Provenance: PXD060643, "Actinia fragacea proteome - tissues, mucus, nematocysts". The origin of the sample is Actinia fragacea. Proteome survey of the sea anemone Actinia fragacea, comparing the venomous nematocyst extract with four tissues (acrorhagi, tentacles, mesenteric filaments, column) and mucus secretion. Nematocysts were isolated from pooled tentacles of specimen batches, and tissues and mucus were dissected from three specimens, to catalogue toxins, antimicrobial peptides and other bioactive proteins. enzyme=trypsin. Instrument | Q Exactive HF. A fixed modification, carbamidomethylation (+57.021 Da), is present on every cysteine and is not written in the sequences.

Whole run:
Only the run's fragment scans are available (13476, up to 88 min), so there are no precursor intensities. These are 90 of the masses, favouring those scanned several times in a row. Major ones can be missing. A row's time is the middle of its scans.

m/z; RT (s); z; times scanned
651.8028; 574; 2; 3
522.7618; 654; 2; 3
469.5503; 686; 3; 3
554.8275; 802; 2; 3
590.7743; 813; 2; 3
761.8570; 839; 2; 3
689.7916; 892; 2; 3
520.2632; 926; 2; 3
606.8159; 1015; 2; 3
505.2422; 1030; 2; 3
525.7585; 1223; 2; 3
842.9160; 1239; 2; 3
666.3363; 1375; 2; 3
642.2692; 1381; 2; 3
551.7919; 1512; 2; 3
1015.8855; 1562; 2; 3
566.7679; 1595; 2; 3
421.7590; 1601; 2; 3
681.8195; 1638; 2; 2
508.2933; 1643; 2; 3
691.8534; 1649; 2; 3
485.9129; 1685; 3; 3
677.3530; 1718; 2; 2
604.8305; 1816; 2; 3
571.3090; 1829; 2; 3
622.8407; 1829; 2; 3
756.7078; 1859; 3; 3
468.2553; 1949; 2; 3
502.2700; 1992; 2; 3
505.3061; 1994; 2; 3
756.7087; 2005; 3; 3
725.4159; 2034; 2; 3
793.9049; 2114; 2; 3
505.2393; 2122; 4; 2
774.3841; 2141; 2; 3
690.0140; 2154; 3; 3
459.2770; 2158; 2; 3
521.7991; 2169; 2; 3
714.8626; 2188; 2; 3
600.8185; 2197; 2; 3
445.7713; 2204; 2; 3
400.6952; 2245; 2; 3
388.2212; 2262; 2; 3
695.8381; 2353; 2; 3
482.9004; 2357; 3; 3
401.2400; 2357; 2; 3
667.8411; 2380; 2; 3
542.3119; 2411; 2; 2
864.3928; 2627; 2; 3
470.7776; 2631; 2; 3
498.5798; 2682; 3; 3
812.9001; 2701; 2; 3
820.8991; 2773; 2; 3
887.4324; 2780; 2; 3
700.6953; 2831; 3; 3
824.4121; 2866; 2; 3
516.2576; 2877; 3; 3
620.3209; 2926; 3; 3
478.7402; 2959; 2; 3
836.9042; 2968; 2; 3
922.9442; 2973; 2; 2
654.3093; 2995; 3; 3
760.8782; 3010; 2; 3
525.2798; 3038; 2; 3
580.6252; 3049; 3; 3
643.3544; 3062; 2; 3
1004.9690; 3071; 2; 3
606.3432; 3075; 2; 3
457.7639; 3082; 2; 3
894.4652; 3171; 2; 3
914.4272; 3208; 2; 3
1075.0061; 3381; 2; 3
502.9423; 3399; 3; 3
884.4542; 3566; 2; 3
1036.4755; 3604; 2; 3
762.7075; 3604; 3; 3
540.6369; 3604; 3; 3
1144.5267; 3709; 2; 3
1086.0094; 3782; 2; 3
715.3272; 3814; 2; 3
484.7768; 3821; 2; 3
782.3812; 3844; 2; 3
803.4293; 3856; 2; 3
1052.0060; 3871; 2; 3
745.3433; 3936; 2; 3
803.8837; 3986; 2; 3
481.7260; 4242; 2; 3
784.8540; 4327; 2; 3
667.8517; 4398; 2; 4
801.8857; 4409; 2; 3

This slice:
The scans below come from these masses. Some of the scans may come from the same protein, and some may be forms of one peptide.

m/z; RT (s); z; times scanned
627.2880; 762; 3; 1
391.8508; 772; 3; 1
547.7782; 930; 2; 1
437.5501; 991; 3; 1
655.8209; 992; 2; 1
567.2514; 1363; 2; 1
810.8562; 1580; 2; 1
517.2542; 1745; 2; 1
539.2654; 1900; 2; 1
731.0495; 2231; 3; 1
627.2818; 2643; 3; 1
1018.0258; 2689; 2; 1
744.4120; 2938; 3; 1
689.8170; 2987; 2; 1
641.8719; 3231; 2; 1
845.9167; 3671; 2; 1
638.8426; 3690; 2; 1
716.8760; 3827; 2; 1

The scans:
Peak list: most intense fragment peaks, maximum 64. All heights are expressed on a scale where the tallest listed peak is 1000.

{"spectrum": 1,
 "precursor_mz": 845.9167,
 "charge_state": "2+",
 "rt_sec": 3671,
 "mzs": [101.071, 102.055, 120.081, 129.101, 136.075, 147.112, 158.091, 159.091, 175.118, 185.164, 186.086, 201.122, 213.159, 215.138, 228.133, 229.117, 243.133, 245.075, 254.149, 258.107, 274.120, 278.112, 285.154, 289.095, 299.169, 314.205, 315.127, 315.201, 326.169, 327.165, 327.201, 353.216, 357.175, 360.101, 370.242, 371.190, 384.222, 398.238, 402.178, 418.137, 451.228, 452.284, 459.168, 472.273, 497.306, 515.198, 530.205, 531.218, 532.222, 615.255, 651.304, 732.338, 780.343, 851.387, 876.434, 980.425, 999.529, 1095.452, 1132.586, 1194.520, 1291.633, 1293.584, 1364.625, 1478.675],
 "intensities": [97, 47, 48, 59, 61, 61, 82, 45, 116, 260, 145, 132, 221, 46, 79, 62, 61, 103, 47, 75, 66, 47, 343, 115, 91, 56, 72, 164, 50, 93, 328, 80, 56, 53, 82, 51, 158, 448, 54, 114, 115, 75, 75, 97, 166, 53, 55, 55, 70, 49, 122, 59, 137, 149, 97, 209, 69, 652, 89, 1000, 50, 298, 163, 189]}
Best hit: VINAVVDEAEAEFER (prob. 0.99)
Protein: NADH dehydrogenase [ubiquinone] 1 beta subcomplex subunit 9 (LOC116296596, A0A6P8HYX0, Actinia tenebrosa)
Fragment assignments: {"imm(E)": 102.055, "imm(F)": 120.081, "y1-NH3": 158.091, "y1": 175.118, "a2": 185.164, "int. NA": 186.086, "b2": 213.159, "int. IN": 228.133, "int. DE": 245.075, "int. NAV": 285.154, "int. INA": 299.169, "b3": 327.201, "a4": 370.242, "int. NAVV": 384.222, "b4": 398.238, "y3": 451.228, "b5": 497.306, "y5": 651.304, "y6": 780.343, "y7": 851.387, "y8": 980.425, "y9": 1095.452, "y10": 1194.520, "y11": 1293.584, "y12": 1364.625, "y13": 1478.675}

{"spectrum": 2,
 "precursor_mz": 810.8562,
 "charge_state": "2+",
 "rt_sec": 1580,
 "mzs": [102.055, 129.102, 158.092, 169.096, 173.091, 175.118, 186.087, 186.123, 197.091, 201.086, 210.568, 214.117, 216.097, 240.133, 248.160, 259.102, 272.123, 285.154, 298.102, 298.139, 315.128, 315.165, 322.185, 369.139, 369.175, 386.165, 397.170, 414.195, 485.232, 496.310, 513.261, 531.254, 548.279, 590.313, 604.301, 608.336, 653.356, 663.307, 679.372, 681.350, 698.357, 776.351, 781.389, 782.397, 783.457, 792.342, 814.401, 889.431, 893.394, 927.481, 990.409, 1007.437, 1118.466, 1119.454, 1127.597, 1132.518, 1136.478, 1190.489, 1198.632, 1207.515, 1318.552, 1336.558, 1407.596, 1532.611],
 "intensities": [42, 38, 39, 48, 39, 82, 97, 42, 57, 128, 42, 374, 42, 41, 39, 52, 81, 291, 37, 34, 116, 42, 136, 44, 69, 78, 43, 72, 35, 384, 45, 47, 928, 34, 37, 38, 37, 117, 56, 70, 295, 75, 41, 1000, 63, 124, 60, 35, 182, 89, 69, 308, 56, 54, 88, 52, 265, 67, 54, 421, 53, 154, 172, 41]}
Best hit: TNSGEGDAIGDSIDNR (prob. 0.90)
Protein: CLIP-associating protein 1-like isoform X1 (LOC116301810, A0A6P8IK23, Actinia tenebrosa)
Fragment assignments: {"imm(E)": 102.055, "y1-NH3": 158.092, "y1": 175.118, "b2": 216.097, "y5": 604.301, "y7": 776.351, "y8": 889.431, "y11": 1132.518}

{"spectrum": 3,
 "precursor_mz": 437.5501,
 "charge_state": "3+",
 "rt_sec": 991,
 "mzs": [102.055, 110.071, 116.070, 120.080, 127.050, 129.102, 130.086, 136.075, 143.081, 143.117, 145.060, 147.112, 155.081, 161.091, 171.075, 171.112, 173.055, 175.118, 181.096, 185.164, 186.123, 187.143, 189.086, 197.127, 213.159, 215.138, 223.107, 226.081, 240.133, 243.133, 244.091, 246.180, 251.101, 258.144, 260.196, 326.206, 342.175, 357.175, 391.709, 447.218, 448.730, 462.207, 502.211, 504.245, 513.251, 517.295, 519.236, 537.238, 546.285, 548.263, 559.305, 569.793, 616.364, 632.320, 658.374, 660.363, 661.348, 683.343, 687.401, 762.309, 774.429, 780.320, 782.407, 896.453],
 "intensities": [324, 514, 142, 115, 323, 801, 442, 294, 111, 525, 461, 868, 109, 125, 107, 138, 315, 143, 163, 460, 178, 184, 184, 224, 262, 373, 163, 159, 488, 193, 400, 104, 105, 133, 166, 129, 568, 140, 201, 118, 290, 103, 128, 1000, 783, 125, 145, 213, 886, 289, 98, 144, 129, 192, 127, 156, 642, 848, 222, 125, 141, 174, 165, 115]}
Best hit: DGLENVHGENVK (prob. 0.99)
Protein: Carboxypeptidase Q (LOC116289924, A0A6P8H8F7, Actinia tenebrosa)
Fragment assignments: {"imm(E)": 102.055, "imm(H)": 110.071, "y1-H2O": 129.102, "y1-NH3": 130.086, "int. GL-CO": 143.117, "a2": 145.060, "y1": 147.112, "int. GL": 171.112, "b2": 173.055, "int. LE-CO": 215.138, "int. EN-H2O": 226.081, "int. LE": 243.133, "int. EN": 244.091, "y2": 246.180, "a3": 258.144, "y6 2+": 342.175, "int. LEN": 357.175, "y7 2+": 391.709, "y8 2+": 448.730, "y9-H2O 2+": 504.245, "y9 2+": 513.251, "y5": 546.285, "y10 2+": 569.793, "y6": 683.343, "y7": 782.407, "y8": 896.453}

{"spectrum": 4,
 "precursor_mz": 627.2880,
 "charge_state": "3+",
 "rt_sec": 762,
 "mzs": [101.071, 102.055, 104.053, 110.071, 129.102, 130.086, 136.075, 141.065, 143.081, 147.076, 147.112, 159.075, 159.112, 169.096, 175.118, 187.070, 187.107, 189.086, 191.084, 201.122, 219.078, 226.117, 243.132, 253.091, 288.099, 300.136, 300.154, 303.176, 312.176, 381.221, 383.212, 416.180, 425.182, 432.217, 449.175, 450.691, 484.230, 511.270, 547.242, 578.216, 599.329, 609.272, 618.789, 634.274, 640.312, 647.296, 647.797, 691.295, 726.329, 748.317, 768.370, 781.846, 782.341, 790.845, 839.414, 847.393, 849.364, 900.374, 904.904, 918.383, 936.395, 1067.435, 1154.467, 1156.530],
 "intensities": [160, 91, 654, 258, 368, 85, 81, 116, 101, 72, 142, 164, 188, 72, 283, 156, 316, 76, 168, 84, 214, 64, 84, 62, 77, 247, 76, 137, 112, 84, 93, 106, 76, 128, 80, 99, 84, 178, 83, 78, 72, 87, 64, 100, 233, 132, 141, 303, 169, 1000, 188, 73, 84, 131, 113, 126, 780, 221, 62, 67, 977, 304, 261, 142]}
Best hit: ADLESAHDTTAQEQAHR (prob. 0.99)
Protein: Trichohyalin-like (LOC116293435, A0A6P8HLV7, Actinia tenebrosa)
Fragment assignments: {"imm(Q)": 101.071, "imm(E)": 102.055, "imm(H)": 110.071, "a2": 159.075, "y1": 175.118, "b2": 187.070, "b3": 300.154, "y2": 312.176, "y3": 383.212, "y4": 511.270, "y5": 640.312, "y11 2+": 647.296, "y11 2+ isotope": 647.797, "y13 2+": 726.329, "y6": 768.370, "y14-H2O 2+": 781.846, "y14-NH3 2+": 782.341, "y14 2+": 790.845, "y7": 839.414, "y15 2+": 847.393, "y16 2+": 904.904, "y10": 1156.530}

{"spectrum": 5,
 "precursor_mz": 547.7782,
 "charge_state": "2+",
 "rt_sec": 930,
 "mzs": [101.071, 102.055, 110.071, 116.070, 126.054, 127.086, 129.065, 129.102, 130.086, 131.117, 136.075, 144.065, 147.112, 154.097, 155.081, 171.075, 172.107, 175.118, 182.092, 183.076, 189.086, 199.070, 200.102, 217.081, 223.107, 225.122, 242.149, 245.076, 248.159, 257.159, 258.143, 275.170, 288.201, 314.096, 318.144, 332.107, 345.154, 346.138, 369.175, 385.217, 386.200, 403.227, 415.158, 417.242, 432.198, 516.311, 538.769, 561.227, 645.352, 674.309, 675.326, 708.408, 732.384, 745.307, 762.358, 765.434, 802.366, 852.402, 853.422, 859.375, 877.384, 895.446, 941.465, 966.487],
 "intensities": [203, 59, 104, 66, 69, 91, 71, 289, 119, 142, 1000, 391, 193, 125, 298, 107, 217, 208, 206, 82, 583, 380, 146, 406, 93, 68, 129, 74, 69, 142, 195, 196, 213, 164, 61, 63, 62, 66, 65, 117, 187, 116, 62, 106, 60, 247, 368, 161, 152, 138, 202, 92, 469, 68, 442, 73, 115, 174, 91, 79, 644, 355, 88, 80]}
Best hit: QAYSELQQK (prob. 0.99)
Protein: Stress-70 protein, mitochondrial-like (LOC116296580, A0A6P8HYV7, Actinia tenebrosa)
Fragment assignments: {"a1": 101.071, "imm(E)": 102.055, "y1-H2O": 129.102, "y1-NH3": 130.086, "imm(Y)": 136.075, "y1": 147.112, "a2": 172.107, "b2-H2O": 182.092, "b2-NH3": 183.076, "b2": 200.102, "int. LQ": 242.149, "y2-H2O": 257.159, "y2-NH3": 258.143, "y2": 275.170, "b3-H2O": 345.154, "b3-NH3": 346.138, "y3-H2O": 385.217, "y3-NH3": 386.200, "y3": 403.227, "y4": 516.311, "p-H2O 2+": 538.769, "b5-H2O": 561.227, "y5": 645.352, "b6-H2O": 674.309, "y6": 732.384, "b7-H2O": 802.366, "y7": 895.446, "y8": 966.487}
Likely also present: DTDSEEEIR/2 at m/z 547.24, with y1 175.118, b2 217.081, y2 288.201, b3 332.107, y3 417.242, y5 675.326, y6 762.358, y7 877.384

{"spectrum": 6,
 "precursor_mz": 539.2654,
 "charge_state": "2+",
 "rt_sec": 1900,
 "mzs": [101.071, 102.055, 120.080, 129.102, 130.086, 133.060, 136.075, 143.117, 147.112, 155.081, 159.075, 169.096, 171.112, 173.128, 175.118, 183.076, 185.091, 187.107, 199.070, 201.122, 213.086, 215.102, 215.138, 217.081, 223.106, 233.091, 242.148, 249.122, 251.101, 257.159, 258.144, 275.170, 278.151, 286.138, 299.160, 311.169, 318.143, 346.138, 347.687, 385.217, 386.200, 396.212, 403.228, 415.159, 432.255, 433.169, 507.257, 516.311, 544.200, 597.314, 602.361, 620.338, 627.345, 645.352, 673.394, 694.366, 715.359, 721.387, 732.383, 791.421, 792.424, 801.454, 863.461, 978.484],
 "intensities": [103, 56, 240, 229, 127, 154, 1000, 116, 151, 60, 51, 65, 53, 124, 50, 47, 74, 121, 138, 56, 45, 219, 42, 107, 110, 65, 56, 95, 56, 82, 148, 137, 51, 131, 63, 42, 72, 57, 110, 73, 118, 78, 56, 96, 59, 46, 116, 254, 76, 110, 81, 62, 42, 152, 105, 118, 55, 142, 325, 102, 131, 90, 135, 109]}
Against scan 5, this peptide measures about 17.03 Da lighter. Shared peaks include that scan's y1, y2, y3, y4, y5 and y6. Moved by the same mass: scan 5's b2 to 183.076.
Best hit: [Gln->pyro-Glu]-QAYSELQQK (prob. 0.99)
Protein: Stress-70 protein, mitochondrial-like (LOC116296580, A0A6P8HYV7, Actinia tenebrosa)
Fragment assignments: {"imm(Q)": 101.071, "imm(E)": 102.055, "y1-H2O": 129.102, "y1-NH3": 130.086, "imm(Y)": 136.075, "y1": 147.112, "a2": 155.081, "b2": 183.076, "int. SE-H2O": 199.070, "int. SE": 217.081, "int. YS-CO": 223.106, "int. YS-H2O": 233.091, "int. LQ": 242.148, "int. YS": 251.101, "y2-H2O": 257.159, "y2-NH3": 258.144, "y2": 275.170, "a3": 318.143, "b3": 346.138, "y3-H2O": 385.217, "y3-NH3": 386.200, "y3": 403.228, "b4-H2O": 415.159, "b4": 433.169, "y4": 516.311, "b5-H2O": 544.200, "y5-H2O": 627.345, "y5": 645.352, "y6-NH3": 715.359, "y6": 732.383}
Likely also present: VDAATITQMK/2 at m/z 539.29, with b2 215.102, y2 278.151, b3 286.138, y4 507.257, y5 620.338, y6 721.387, y7 792.424, y8 863.461, y9 978.484

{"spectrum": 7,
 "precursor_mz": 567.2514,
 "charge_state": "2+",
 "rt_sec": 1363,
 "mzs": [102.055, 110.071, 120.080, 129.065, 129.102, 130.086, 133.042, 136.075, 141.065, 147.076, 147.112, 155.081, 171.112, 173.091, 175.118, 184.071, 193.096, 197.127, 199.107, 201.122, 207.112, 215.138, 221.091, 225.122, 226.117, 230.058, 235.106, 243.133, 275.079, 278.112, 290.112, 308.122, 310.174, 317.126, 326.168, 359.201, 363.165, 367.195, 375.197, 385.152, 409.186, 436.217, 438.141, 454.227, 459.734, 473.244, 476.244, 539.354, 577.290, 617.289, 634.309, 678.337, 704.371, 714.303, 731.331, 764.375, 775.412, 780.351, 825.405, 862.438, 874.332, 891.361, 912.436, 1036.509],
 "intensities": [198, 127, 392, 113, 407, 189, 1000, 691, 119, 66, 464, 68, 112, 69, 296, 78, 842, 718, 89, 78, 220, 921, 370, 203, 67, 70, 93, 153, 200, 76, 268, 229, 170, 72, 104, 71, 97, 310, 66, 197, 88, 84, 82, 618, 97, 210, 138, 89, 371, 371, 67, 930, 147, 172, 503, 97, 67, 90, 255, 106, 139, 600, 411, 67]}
Best hit: ELCNYSGYK (prob. 0.99)
Protein: Large ribosomal subunit protein eL24 (LOC116303605, A0A6P8IQ63, Actinia tenebrosa)
Fragment assignments: {"a1": 102.055, "y1-H2O": 129.102, "y1-NH3": 130.086, "imm(C(cam))": 133.042, "imm(Y)": 136.075, "y1": 147.112, "a2": 215.138, "b2-H2O": 225.122, "b2": 243.133, "int. YSG-H2O": 290.112, "int. YSG": 308.122, "y2": 310.174, "y3": 367.195, "b3-H2O": 385.152, "y4-H2O": 436.217, "int. CNY": 438.141, "y4": 454.227, "y5": 617.289, "y6-NH3": 714.303, "y6": 731.331, "y7-NH3": 874.332, "y7": 891.361}

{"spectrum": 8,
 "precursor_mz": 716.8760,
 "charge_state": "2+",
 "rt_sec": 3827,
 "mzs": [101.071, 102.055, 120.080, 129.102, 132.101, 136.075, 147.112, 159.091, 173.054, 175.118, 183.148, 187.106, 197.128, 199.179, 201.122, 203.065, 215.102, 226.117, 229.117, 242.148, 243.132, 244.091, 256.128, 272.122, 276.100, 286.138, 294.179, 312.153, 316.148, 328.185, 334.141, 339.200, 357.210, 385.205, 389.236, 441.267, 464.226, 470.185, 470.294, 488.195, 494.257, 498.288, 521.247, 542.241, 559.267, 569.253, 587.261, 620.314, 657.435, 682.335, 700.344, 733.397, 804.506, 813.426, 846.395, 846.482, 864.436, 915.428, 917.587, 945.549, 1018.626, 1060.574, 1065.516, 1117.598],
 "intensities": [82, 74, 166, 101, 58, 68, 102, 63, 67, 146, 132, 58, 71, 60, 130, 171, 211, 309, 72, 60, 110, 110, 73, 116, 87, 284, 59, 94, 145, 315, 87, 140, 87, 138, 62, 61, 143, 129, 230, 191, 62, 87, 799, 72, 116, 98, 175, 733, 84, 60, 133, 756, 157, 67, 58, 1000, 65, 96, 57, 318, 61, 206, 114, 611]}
Best hit: SDIGDVLLVGGMTR (prob. 0.99)
Protein: Stress-70 protein, mitochondrial-like (LOC116296580, A0A6P8HYV7, Actinia tenebrosa)
Fragment assignments: {"int. GD": 173.054, "y1": 175.118, "int. DV-CO": 187.106, "int. DI-CO": 201.122, "b2": 203.065, "int. DV": 215.102, "int. DI": 229.117, "int. GDV": 272.122, "int. DIG": 286.138, "b3": 316.148, "int. DVL": 328.185, "int. IGDV": 385.205, "int. DVLL": 441.267, "y4": 464.226, "b5-H2O": 470.185, "b5": 488.195, "y5": 521.247, "a6": 559.267, "b6-H2O": 569.253, "b6": 587.261, "y6": 620.314, "b7-H2O": 682.335, "b7": 700.344, "y7": 733.397, "b8": 813.426, "y8": 846.482, "y9": 945.549, "y10": 1060.574, "y11": 1117.598}

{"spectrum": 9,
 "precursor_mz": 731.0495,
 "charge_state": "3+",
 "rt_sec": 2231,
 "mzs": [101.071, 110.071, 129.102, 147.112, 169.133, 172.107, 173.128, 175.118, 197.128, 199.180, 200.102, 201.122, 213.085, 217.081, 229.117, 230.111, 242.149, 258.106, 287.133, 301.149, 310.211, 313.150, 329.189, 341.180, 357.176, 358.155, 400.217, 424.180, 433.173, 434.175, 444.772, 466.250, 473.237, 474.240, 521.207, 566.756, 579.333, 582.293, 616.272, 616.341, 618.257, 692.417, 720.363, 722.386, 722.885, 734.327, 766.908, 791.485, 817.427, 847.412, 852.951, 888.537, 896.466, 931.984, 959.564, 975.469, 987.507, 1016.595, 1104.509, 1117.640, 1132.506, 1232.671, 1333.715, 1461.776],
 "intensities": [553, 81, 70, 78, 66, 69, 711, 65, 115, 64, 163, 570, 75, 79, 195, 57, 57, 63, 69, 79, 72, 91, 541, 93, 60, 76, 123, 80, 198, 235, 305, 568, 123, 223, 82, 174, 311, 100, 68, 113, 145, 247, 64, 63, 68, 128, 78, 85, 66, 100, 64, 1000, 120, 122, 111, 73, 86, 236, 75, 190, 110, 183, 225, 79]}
Best hit: SLQASATAQTDTGAPVIIHPGR (prob. 0.90)
Protein: Phosphotriesterase-related protein-like (LOC116288814, A0A6P8H7Q8, Actinia tenebrosa)
Fragment assignments: {"imm(Q)": 101.071, "imm(H)": 110.071, "int. PV-CO": 169.133, "int. QA-CO": 172.107, "a2": 173.128, "y1": 175.118, "int. PV": 197.128, "int. QA": 200.102, "b2": 201.122, "int. TD": 217.081, "int. QT": 230.111, "int. LQ": 242.149, "int. QAS": 287.133, "int. TAQ": 301.149, "int. PVI": 310.211, "y3": 329.189, "b4": 400.217, "y8 2+": 444.772, "y4": 466.250, "y5": 579.333, "y6": 692.417, "y14-H2O 2+": 722.386, "y14-H2O 2+ isotope": 722.885, "y15 2+": 766.908, "y7": 791.485, "y16 2+": 817.427, "y17 2+": 852.951, "y8": 888.537, "y18 2+": 896.466, "b19 2+": 931.984, "y20-NH3 2+": 987.507, "y10": 1016.595, "y11": 1117.640, "y12": 1232.671, "y13": 1333.715, "y14": 1461.776}

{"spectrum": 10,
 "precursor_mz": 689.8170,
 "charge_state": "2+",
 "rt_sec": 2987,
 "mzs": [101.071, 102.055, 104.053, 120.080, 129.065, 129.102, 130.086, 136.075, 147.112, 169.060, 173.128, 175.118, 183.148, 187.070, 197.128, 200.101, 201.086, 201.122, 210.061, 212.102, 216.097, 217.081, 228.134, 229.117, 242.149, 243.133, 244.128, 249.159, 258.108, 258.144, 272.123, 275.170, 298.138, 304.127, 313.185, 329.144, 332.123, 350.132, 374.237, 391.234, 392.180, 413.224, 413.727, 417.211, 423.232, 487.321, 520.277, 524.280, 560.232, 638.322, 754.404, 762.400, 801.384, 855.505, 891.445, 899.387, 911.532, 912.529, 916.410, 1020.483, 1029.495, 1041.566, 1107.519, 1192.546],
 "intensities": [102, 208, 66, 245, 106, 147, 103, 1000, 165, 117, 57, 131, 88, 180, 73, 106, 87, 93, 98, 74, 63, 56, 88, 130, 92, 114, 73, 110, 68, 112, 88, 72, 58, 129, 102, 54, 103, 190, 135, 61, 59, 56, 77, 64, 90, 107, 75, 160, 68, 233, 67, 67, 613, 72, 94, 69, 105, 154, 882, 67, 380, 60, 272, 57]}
Best hit: EGYLDYNTFTR (prob. 0.99)
Protein: Myosin regulatory light chain 12B-like (LOC116293213, A0A6P8HJB2, Actinia tenebrosa)
Fragment assignments: {"a1": 102.055, "imm(F)": 120.080, "imm(Y)": 136.075, "b2-H2O": 169.060, "y1": 175.118, "b2": 187.070, "int. LD-CO": 201.122, "int. NT": 216.097, "int. LD": 229.117, "b3-H2O": 332.123, "b3": 350.132, "int. YLD": 392.180, "y3": 423.232, "y4": 524.280, "b5-H2O": 560.232, "y5": 638.322, "y6": 801.384, "y7-NH3": 899.387, "y7": 916.410, "y8": 1029.495, "y9": 1192.546}
Likely also present: QALLAGAEAAGAEGGPNVIVQK/3 at m/z 688.71, with y1 147.112, b2 200.101, y2 275.170, b3 313.185, y3 374.237, y4 487.321, b8 754.404

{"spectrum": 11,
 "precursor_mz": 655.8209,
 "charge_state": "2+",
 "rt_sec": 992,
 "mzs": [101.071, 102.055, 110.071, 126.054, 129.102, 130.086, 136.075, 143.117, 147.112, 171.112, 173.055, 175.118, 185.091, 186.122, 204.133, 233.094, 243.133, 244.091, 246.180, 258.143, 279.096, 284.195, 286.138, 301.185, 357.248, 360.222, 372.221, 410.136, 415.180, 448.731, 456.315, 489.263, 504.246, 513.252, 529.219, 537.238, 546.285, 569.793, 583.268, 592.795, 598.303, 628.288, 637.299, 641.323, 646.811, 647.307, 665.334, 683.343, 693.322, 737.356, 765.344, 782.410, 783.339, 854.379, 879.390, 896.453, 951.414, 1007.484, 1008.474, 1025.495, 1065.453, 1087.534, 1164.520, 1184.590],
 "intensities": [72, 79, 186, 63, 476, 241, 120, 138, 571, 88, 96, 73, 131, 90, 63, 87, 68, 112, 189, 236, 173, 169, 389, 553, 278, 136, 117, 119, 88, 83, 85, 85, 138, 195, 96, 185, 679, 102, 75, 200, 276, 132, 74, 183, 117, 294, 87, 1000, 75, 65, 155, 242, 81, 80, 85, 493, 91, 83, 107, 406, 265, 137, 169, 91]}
The same neutral mass as scan 3, at another charge and at about the same time. Recurring here: that scan's y2, y5, y6, y7, y8, y8 2+, y9 2+ and y10 2+.
Best hit: DGLENVHGENVK (prob. 0.99)
Protein: Carboxypeptidase Q (LOC116289924, A0A6P8H8F7, Actinia tenebrosa)
Fragment assignments: {"imm(E)": 102.055, "imm(H)": 110.071, "y1-H2O": 129.102, "y1-NH3": 130.086, "int. GL-CO": 143.117, "y1": 147.112, "int. GL": 171.112, "b2": 173.055, "int. LE": 243.133, "int. EN": 244.091, "y2": 246.180, "a3": 258.143, "b3": 286.138, "y3": 360.222, "b4": 415.180, "y8 2+": 448.731, "y4": 489.263, "y9-H2O 2+": 504.246, "y9 2+": 513.252, "b5": 529.219, "y5": 546.285, "y10 2+": 569.793, "y11 2+": 598.303, "b6": 628.288, "p-H2O 2+": 646.811, "p-NH3 2+": 647.307, "y6-H2O": 665.334, "y6": 683.343, "a7": 737.356, "b7": 765.344, "y7": 782.410, "y8": 896.453, "b9": 951.414, "y9-H2O": 1007.484, "y9-NH3": 1008.474, "y9": 1025.495, "b10": 1065.453, "b11": 1164.520}

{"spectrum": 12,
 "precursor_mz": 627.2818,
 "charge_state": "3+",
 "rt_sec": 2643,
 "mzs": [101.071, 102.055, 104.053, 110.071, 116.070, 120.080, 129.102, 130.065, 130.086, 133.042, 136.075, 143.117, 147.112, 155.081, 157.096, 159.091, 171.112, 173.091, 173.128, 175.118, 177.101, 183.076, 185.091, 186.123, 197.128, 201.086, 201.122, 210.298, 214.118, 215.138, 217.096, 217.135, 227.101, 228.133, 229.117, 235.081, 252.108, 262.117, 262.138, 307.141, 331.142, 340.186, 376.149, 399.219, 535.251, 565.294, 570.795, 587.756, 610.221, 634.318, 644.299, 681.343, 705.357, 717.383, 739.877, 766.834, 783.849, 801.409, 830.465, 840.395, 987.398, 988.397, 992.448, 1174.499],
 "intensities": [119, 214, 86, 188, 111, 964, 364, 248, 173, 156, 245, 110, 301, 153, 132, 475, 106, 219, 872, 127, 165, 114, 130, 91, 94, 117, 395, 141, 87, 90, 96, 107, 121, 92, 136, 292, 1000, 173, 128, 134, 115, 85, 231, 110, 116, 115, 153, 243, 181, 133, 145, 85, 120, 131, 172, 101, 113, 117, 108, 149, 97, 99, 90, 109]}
Best hit: EAFNMIDQNHDGFVDK (prob. 0.90)
Protein: Myosin regulatory light chain 12B-like (LOC116293213, A0A6P8HJB2, Actinia tenebrosa)
Fragment assignments: {"imm(Q)": 101.071, "a1": 102.055, "imm(M)": 104.053, "imm(H)": 110.071, "imm(F)": 120.080, "y1-H2O": 129.102, "y1-NH3": 130.086, "y1": 147.112, "a2": 173.091, "b2-H2O": 183.076, "b2": 201.086, "y2": 262.138, "y5": 565.294, "y10 2+": 587.756, "y11 2+": 644.299, "y13 2+": 766.834, "y10": 1174.499}

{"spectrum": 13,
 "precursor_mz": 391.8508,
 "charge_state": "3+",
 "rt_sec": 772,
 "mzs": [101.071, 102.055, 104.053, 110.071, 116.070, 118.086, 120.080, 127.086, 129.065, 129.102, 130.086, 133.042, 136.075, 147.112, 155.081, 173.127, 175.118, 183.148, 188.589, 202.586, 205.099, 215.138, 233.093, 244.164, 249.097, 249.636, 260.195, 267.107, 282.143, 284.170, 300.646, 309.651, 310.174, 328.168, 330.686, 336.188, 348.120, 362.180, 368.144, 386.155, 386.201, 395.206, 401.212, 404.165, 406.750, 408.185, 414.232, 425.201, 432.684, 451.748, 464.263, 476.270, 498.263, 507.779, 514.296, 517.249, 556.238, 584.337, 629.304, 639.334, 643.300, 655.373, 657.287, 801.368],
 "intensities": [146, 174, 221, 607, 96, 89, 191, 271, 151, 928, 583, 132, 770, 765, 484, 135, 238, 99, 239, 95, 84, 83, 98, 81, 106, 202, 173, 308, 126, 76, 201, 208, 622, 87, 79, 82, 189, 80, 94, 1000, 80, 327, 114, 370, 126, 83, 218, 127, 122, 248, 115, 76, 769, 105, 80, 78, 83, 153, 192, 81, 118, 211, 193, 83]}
Best hit: HEHITMDYK (prob. 0.99)
Protein: Phosphotriesterase-related protein-like (LOC116288814, A0A6P8H7Q8, Actinia tenebrosa)
Fragment assignments: {"imm(E)": 102.055, "imm(M)": 104.053, "imm(H)": 110.071, "y1-H2O": 129.102, "y1-NH3": 130.086, "imm(Y)": 136.075, "y1": 147.112, "b3 2+": 202.586, "int. TM-CO": 205.099, "int. IT": 215.138, "int. TM": 233.093, "b2-H2O": 249.097, "b2": 267.107, "b5-H2O 2+": 300.646, "b5 2+": 309.651, "y2": 310.174, "int. TMD": 348.120, "b3-H2O": 386.155, "b3": 404.165, "y3": 425.201, "b7 2+": 432.684, "b4": 517.249, "y4": 556.238, "y5": 657.287}

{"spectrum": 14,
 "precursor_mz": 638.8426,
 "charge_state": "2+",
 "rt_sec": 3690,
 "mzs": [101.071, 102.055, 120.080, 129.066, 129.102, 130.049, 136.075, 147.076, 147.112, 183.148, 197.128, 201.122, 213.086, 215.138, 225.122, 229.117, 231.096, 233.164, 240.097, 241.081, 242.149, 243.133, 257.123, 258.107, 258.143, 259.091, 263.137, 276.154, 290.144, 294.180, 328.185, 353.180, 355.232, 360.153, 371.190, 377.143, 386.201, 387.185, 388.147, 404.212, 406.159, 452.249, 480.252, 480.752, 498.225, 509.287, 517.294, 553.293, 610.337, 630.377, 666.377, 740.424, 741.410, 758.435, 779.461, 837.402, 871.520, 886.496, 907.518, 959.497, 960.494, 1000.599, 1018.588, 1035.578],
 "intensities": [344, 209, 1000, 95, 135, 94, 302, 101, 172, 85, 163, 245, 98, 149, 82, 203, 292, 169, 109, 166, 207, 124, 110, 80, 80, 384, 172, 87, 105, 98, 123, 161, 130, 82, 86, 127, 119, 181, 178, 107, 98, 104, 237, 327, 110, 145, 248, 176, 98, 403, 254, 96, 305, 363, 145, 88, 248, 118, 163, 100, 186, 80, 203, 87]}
Best hit: EEFLQLLQEK (prob. 0.99)
Protein: Trichohyalin-like (LOC116293435, A0A6P8HLV7, Actinia tenebrosa)
Fragment assignments: {"imm(Q)": 101.071, "a1": 102.055, "imm(F)": 120.080, "y1-H2O": 129.102, "y1": 147.112, "a2": 231.096, "int. QE-H2O": 240.097, "b2-H2O": 241.081, "int. LQ": 242.149, "int. QE": 258.107, "y2-H2O": 258.143, "b2": 259.091, "y2": 276.154, "int. LQE-H2O": 353.180, "int. LQL": 355.232, "int. LQE": 371.190, "y3-H2O": 386.201, "y3-NH3": 387.185, "b3-H2O": 388.147, "y3": 404.212, "b3": 406.159, "y4": 517.294, "y5": 630.377, "y6-H2O": 740.424, "y6-NH3": 741.410, "y6": 758.435, "y7": 871.520, "y8": 1018.588}

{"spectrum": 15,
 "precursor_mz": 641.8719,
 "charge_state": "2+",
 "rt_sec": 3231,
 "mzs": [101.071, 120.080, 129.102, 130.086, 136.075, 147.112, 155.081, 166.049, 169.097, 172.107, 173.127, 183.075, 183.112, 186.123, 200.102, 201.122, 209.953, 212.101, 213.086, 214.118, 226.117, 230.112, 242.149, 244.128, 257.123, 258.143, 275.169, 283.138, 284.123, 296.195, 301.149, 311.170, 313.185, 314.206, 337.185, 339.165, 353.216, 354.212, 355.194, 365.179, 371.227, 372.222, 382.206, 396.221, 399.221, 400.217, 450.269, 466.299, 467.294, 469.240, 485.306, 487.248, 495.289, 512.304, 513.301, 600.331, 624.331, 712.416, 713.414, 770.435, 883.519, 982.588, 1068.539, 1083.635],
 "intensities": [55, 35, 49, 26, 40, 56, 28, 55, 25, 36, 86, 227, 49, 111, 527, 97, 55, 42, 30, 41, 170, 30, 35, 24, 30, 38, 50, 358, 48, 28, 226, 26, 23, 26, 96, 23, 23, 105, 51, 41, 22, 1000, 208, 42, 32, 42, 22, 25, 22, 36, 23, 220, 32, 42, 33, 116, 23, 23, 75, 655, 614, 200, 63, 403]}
Best hit: AQTVLGLIDPQK (prob. 0.99)
Protein: Phosphotriesterase-related protein-like (LOC116288814, A0A6P8H7Q8, Actinia tenebrosa)
Fragment assignments: {"imm(Q)": 101.071, "y1-H2O": 129.102, "y1-NH3": 130.086, "y1": 147.112, "a2": 172.107, "int. TV-CO": 173.127, "b2-NH3": 183.075, "int. TV-H2O": 183.112, "b2": 200.102, "int. TV": 201.122, "int. QT-H2O": 212.101, "int. DP": 213.086, "int. PQ": 226.117, "int. QT": 230.112, "y2-NH3": 258.143, "y2": 275.169, "b3-H2O": 283.138, "b3-NH3": 284.123, "int. TVL-H2O": 296.195, "b3": 301.149, "int. TVL": 314.206, "y3-H2O": 354.212, "y3-NH3": 355.194, "int. TVLG": 371.227, "y3": 372.222, "b4-H2O": 382.206, "int. GLID": 399.221, "b4": 400.217, "y4-H2O": 469.240, "a5": 485.306, "y4": 487.248, "b5-H2O": 495.289, "b5": 513.301, "y5": 600.331, "y6": 713.414, "y7": 770.435, "y8": 883.519, "y9": 982.588, "y10": 1083.635}

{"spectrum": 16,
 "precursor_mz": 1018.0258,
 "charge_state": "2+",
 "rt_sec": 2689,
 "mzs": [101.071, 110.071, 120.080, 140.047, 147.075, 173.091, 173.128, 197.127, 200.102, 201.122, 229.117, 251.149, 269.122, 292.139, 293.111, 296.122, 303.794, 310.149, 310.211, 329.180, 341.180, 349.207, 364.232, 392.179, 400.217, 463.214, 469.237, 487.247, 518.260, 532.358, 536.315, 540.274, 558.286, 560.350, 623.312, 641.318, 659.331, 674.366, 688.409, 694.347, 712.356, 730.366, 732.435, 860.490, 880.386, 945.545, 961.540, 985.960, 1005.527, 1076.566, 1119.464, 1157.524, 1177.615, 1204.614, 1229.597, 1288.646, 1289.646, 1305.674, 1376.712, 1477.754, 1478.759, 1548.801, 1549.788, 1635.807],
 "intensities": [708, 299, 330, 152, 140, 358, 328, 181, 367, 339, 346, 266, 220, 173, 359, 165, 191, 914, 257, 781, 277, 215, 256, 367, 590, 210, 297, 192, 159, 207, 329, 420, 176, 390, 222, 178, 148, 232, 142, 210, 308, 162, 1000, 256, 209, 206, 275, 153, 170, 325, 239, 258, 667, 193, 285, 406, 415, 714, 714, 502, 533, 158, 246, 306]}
Against scan 9, the neutral mass is about 156.09 Da lighter. The peaks in common include scan 9's b2 and b4. Shifted by that mass: scan 9's y6 to 536.315 (y5 here), y8 to 732.435 (y7 here), y10 to 860.490 (y9 here), y11 to 961.540 (y10 here), y12 to 1076.566 (y11 here).
Best hit: SLQASATAQTDTGAPVIIHPG (prob. 0.99)
Protein: Phosphotriesterase-related protein-like (LOC116288814, A0A6P8H7Q8, Actinia tenebrosa)
Fragment assignments: {"imm(Q)": 101.071, "imm(H)": 110.071, "y2": 173.091, "a2": 173.128, "int. PV": 197.127, "int. QA": 200.102, "b2": 201.122, "int. IH": 251.149, "y3-H2O": 292.139, "y3": 310.149, "int. PVI": 310.211, "b3": 329.180, "int. IIH": 364.232, "b4": 400.217, "b5-H2O": 469.237, "b5": 487.247, "y5": 536.315, "b6-H2O": 540.274, "b6": 558.286, "int. PVIIH": 560.350, "b7-H2O": 641.318, "b7": 659.331, "b8-H2O": 712.356, "b8": 730.366, "y7": 732.435, "y9": 860.490, "y10": 961.540, "y11": 1076.566, "y12": 1177.615, "y13-NH3": 1288.646, "y13-NH3 isotope": 1289.646, "y13": 1305.674, "y14": 1376.712, "y15": 1477.754, "y15 isotope": 1478.759, "y16": 1548.801}

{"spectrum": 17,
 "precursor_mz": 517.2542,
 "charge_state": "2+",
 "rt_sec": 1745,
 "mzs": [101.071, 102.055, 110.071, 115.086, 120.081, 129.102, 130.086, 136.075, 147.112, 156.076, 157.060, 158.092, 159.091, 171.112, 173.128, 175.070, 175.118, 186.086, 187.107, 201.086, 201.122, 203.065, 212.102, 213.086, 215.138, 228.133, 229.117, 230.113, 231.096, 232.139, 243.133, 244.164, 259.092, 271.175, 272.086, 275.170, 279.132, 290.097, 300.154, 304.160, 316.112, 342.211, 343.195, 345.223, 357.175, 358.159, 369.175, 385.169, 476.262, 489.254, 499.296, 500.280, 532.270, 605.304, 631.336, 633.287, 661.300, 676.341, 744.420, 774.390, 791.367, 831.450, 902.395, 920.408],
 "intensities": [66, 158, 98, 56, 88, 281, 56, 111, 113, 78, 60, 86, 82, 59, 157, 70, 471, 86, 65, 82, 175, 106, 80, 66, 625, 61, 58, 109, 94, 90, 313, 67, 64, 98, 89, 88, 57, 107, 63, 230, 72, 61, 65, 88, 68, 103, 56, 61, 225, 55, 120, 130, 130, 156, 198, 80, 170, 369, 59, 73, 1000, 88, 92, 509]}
Best hit: IEDAEMLGR (prob. 0.99)
Protein: Carboxypeptidase Q (LOC116289924, A0A6P8H8F7, Actinia tenebrosa)
Fragment assignments: {"imm(E)": 102.055, "y1-NH3": 158.092, "int. LG": 171.112, "y1": 175.118, "int. AE": 201.086, "a2": 215.138, "y2": 232.139, "b2": 243.133, "int. EDA": 316.112, "y3": 345.223, "b3": 358.159, "y4": 476.262, "y5": 605.304, "y6": 676.341, "y7": 791.367, "y8-H2O": 902.395, "y8": 920.408}

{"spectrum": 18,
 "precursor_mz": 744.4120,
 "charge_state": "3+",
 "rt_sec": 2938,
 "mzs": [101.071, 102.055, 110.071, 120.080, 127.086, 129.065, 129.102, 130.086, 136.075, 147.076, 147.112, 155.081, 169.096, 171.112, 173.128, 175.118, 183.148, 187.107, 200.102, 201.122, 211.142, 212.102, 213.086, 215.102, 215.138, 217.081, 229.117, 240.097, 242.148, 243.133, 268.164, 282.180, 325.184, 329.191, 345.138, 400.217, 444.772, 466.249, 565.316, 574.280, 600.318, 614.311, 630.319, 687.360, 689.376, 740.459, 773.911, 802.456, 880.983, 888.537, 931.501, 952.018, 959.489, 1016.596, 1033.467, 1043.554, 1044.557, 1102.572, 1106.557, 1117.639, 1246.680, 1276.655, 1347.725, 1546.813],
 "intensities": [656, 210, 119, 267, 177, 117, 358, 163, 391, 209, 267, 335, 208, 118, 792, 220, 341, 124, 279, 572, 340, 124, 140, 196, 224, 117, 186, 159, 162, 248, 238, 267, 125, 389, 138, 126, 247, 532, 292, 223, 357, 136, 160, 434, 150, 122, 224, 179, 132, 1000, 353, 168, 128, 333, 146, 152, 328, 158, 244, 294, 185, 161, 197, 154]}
Best hit: SLQAATIAQTETGAPLIVHPGR (prob. 0.99)
Protein: a variant or close relative of Phosphotriesterase-related protein-like (LOC116288814, A0A6P8H7Q8, Actinia tenebrosa)
Fragment assignments: {"imm(Q)": 101.071, "imm(E)": 102.055, "imm(H)": 110.071, "a2": 173.128, "y1": 175.118, "b2": 201.122, "int. APL": 282.180, "y3": 329.191, "b4": 400.217, "y8 2+": 444.772, "y4": 466.249, "y5": 565.316, "y15 2+": 773.911, "y17 2+": 880.983, "y8": 888.537, "b19 2+": 952.018, "y10": 1016.596, "y11": 1117.639, "y12": 1246.680, "y13": 1347.725, "y15": 1546.813}

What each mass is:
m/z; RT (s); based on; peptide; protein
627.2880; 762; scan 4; ADLESAHDTTAQEQAHR; Trichohyalin-like (A0A6P8HLV7)
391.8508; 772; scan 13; HEHITMDYK; Phosphotriesterase-related protein-like (A0A6P8H7Q8)
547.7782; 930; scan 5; QAYSELQQK; Stress-70 protein, mitochondrial-like (A0A6P8HYV7)
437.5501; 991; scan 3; DGLENVHGENVK; Carboxypeptidase Q (A0A6P8H8F7)
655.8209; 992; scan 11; DGLENVHGENVK; Carboxypeptidase Q (A0A6P8H8F7)
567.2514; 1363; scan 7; ELCNYSGYK; Large ribosomal subunit protein eL24 (A0A6P8IQ63)
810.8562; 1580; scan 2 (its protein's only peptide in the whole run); TNSGEGDAIGDSIDNR; CLIP-associating protein 1-like isoform X1 (A0A6P8IK23) (rests on one peptide)
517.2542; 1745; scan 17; IEDAEMLGR; Carboxypeptidase Q (A0A6P8H8F7)
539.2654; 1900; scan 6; [Gln->pyro-Glu]-QAYSELQQK; Stress-70 protein, mitochondrial-like (A0A6P8HYV7)
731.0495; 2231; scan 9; SLQASATAQTDTGAPVIIHPGR; Phosphotriesterase-related protein-like (A0A6P8H7Q8)
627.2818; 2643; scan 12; EAFNMIDQNHDGFVDK; Myosin regulatory light chain 12B-like (A0A6P8HJB2)
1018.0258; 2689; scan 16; SLQASATAQTDTGAPVIIHPG; Phosphotriesterase-related protein-like (A0A6P8H7Q8)
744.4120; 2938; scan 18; SLQAATIAQTETGAPLIVHPGR; a variant or close relative of Phosphotriesterase-related protein-like (A0A6P8H7Q8)
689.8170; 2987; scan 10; EGYLDYNTFTR; Myosin regulatory light chain 12B-like (A0A6P8HJB2)
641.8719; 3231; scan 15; AQTVLGLIDPQK; Phosphotriesterase-related protein-like (A0A6P8H7Q8)
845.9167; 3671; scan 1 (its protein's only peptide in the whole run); VINAVVDEAEAEFER; NADH dehydrogenase [ubiquinone] 1 beta subcomplex subunit 9 (A0A6P8HYX0) (rests on one peptide)
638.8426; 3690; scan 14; EEFLQLLQEK; Trichohyalin-like (A0A6P8HLV7)
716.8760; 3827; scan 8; SDIGDVLLVGGMTR; Stress-70 protein, mitochondrial-like (A0A6P8HYV7)

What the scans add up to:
- Scans 3, 11 and 17: 2 peptides of Carboxypeptidase Q (LOC116289924, A0A6P8H8F7, Actinia tenebrosa). These scans cover residues 103-114 and 241-249 of its 476 residues.
- Scans 4 and 14: 2 peptides of Trichohyalin-like (LOC116293435, A0A6P8HLV7, Actinia tenebrosa). These scans cover residues 2232-2248 and 2902-2911 of its 3318 residues.
- Scans 5, 6 and 8: 2 peptides of Stress-70 protein, mitochondrial-like (LOC116296580, A0A6P8HYV7, Actinia tenebrosa). These scans cover residues 318-331 and 575-583 of its 626 residues.
- Scans 9, 13, 15, 16 and 18: 5 peptides of Phosphotriesterase-related protein-like (LOC116288814, A0A6P8H7Q8, Actinia tenebrosa) or of its close relatives.
- Scans 10 and 12: 2 peptides of Myosin regulatory light chain 12B-like (LOC116293213, A0A6P8HJB2, Actinia tenebrosa). These scans cover residues 140-155 and 255-265 of its 276 residues.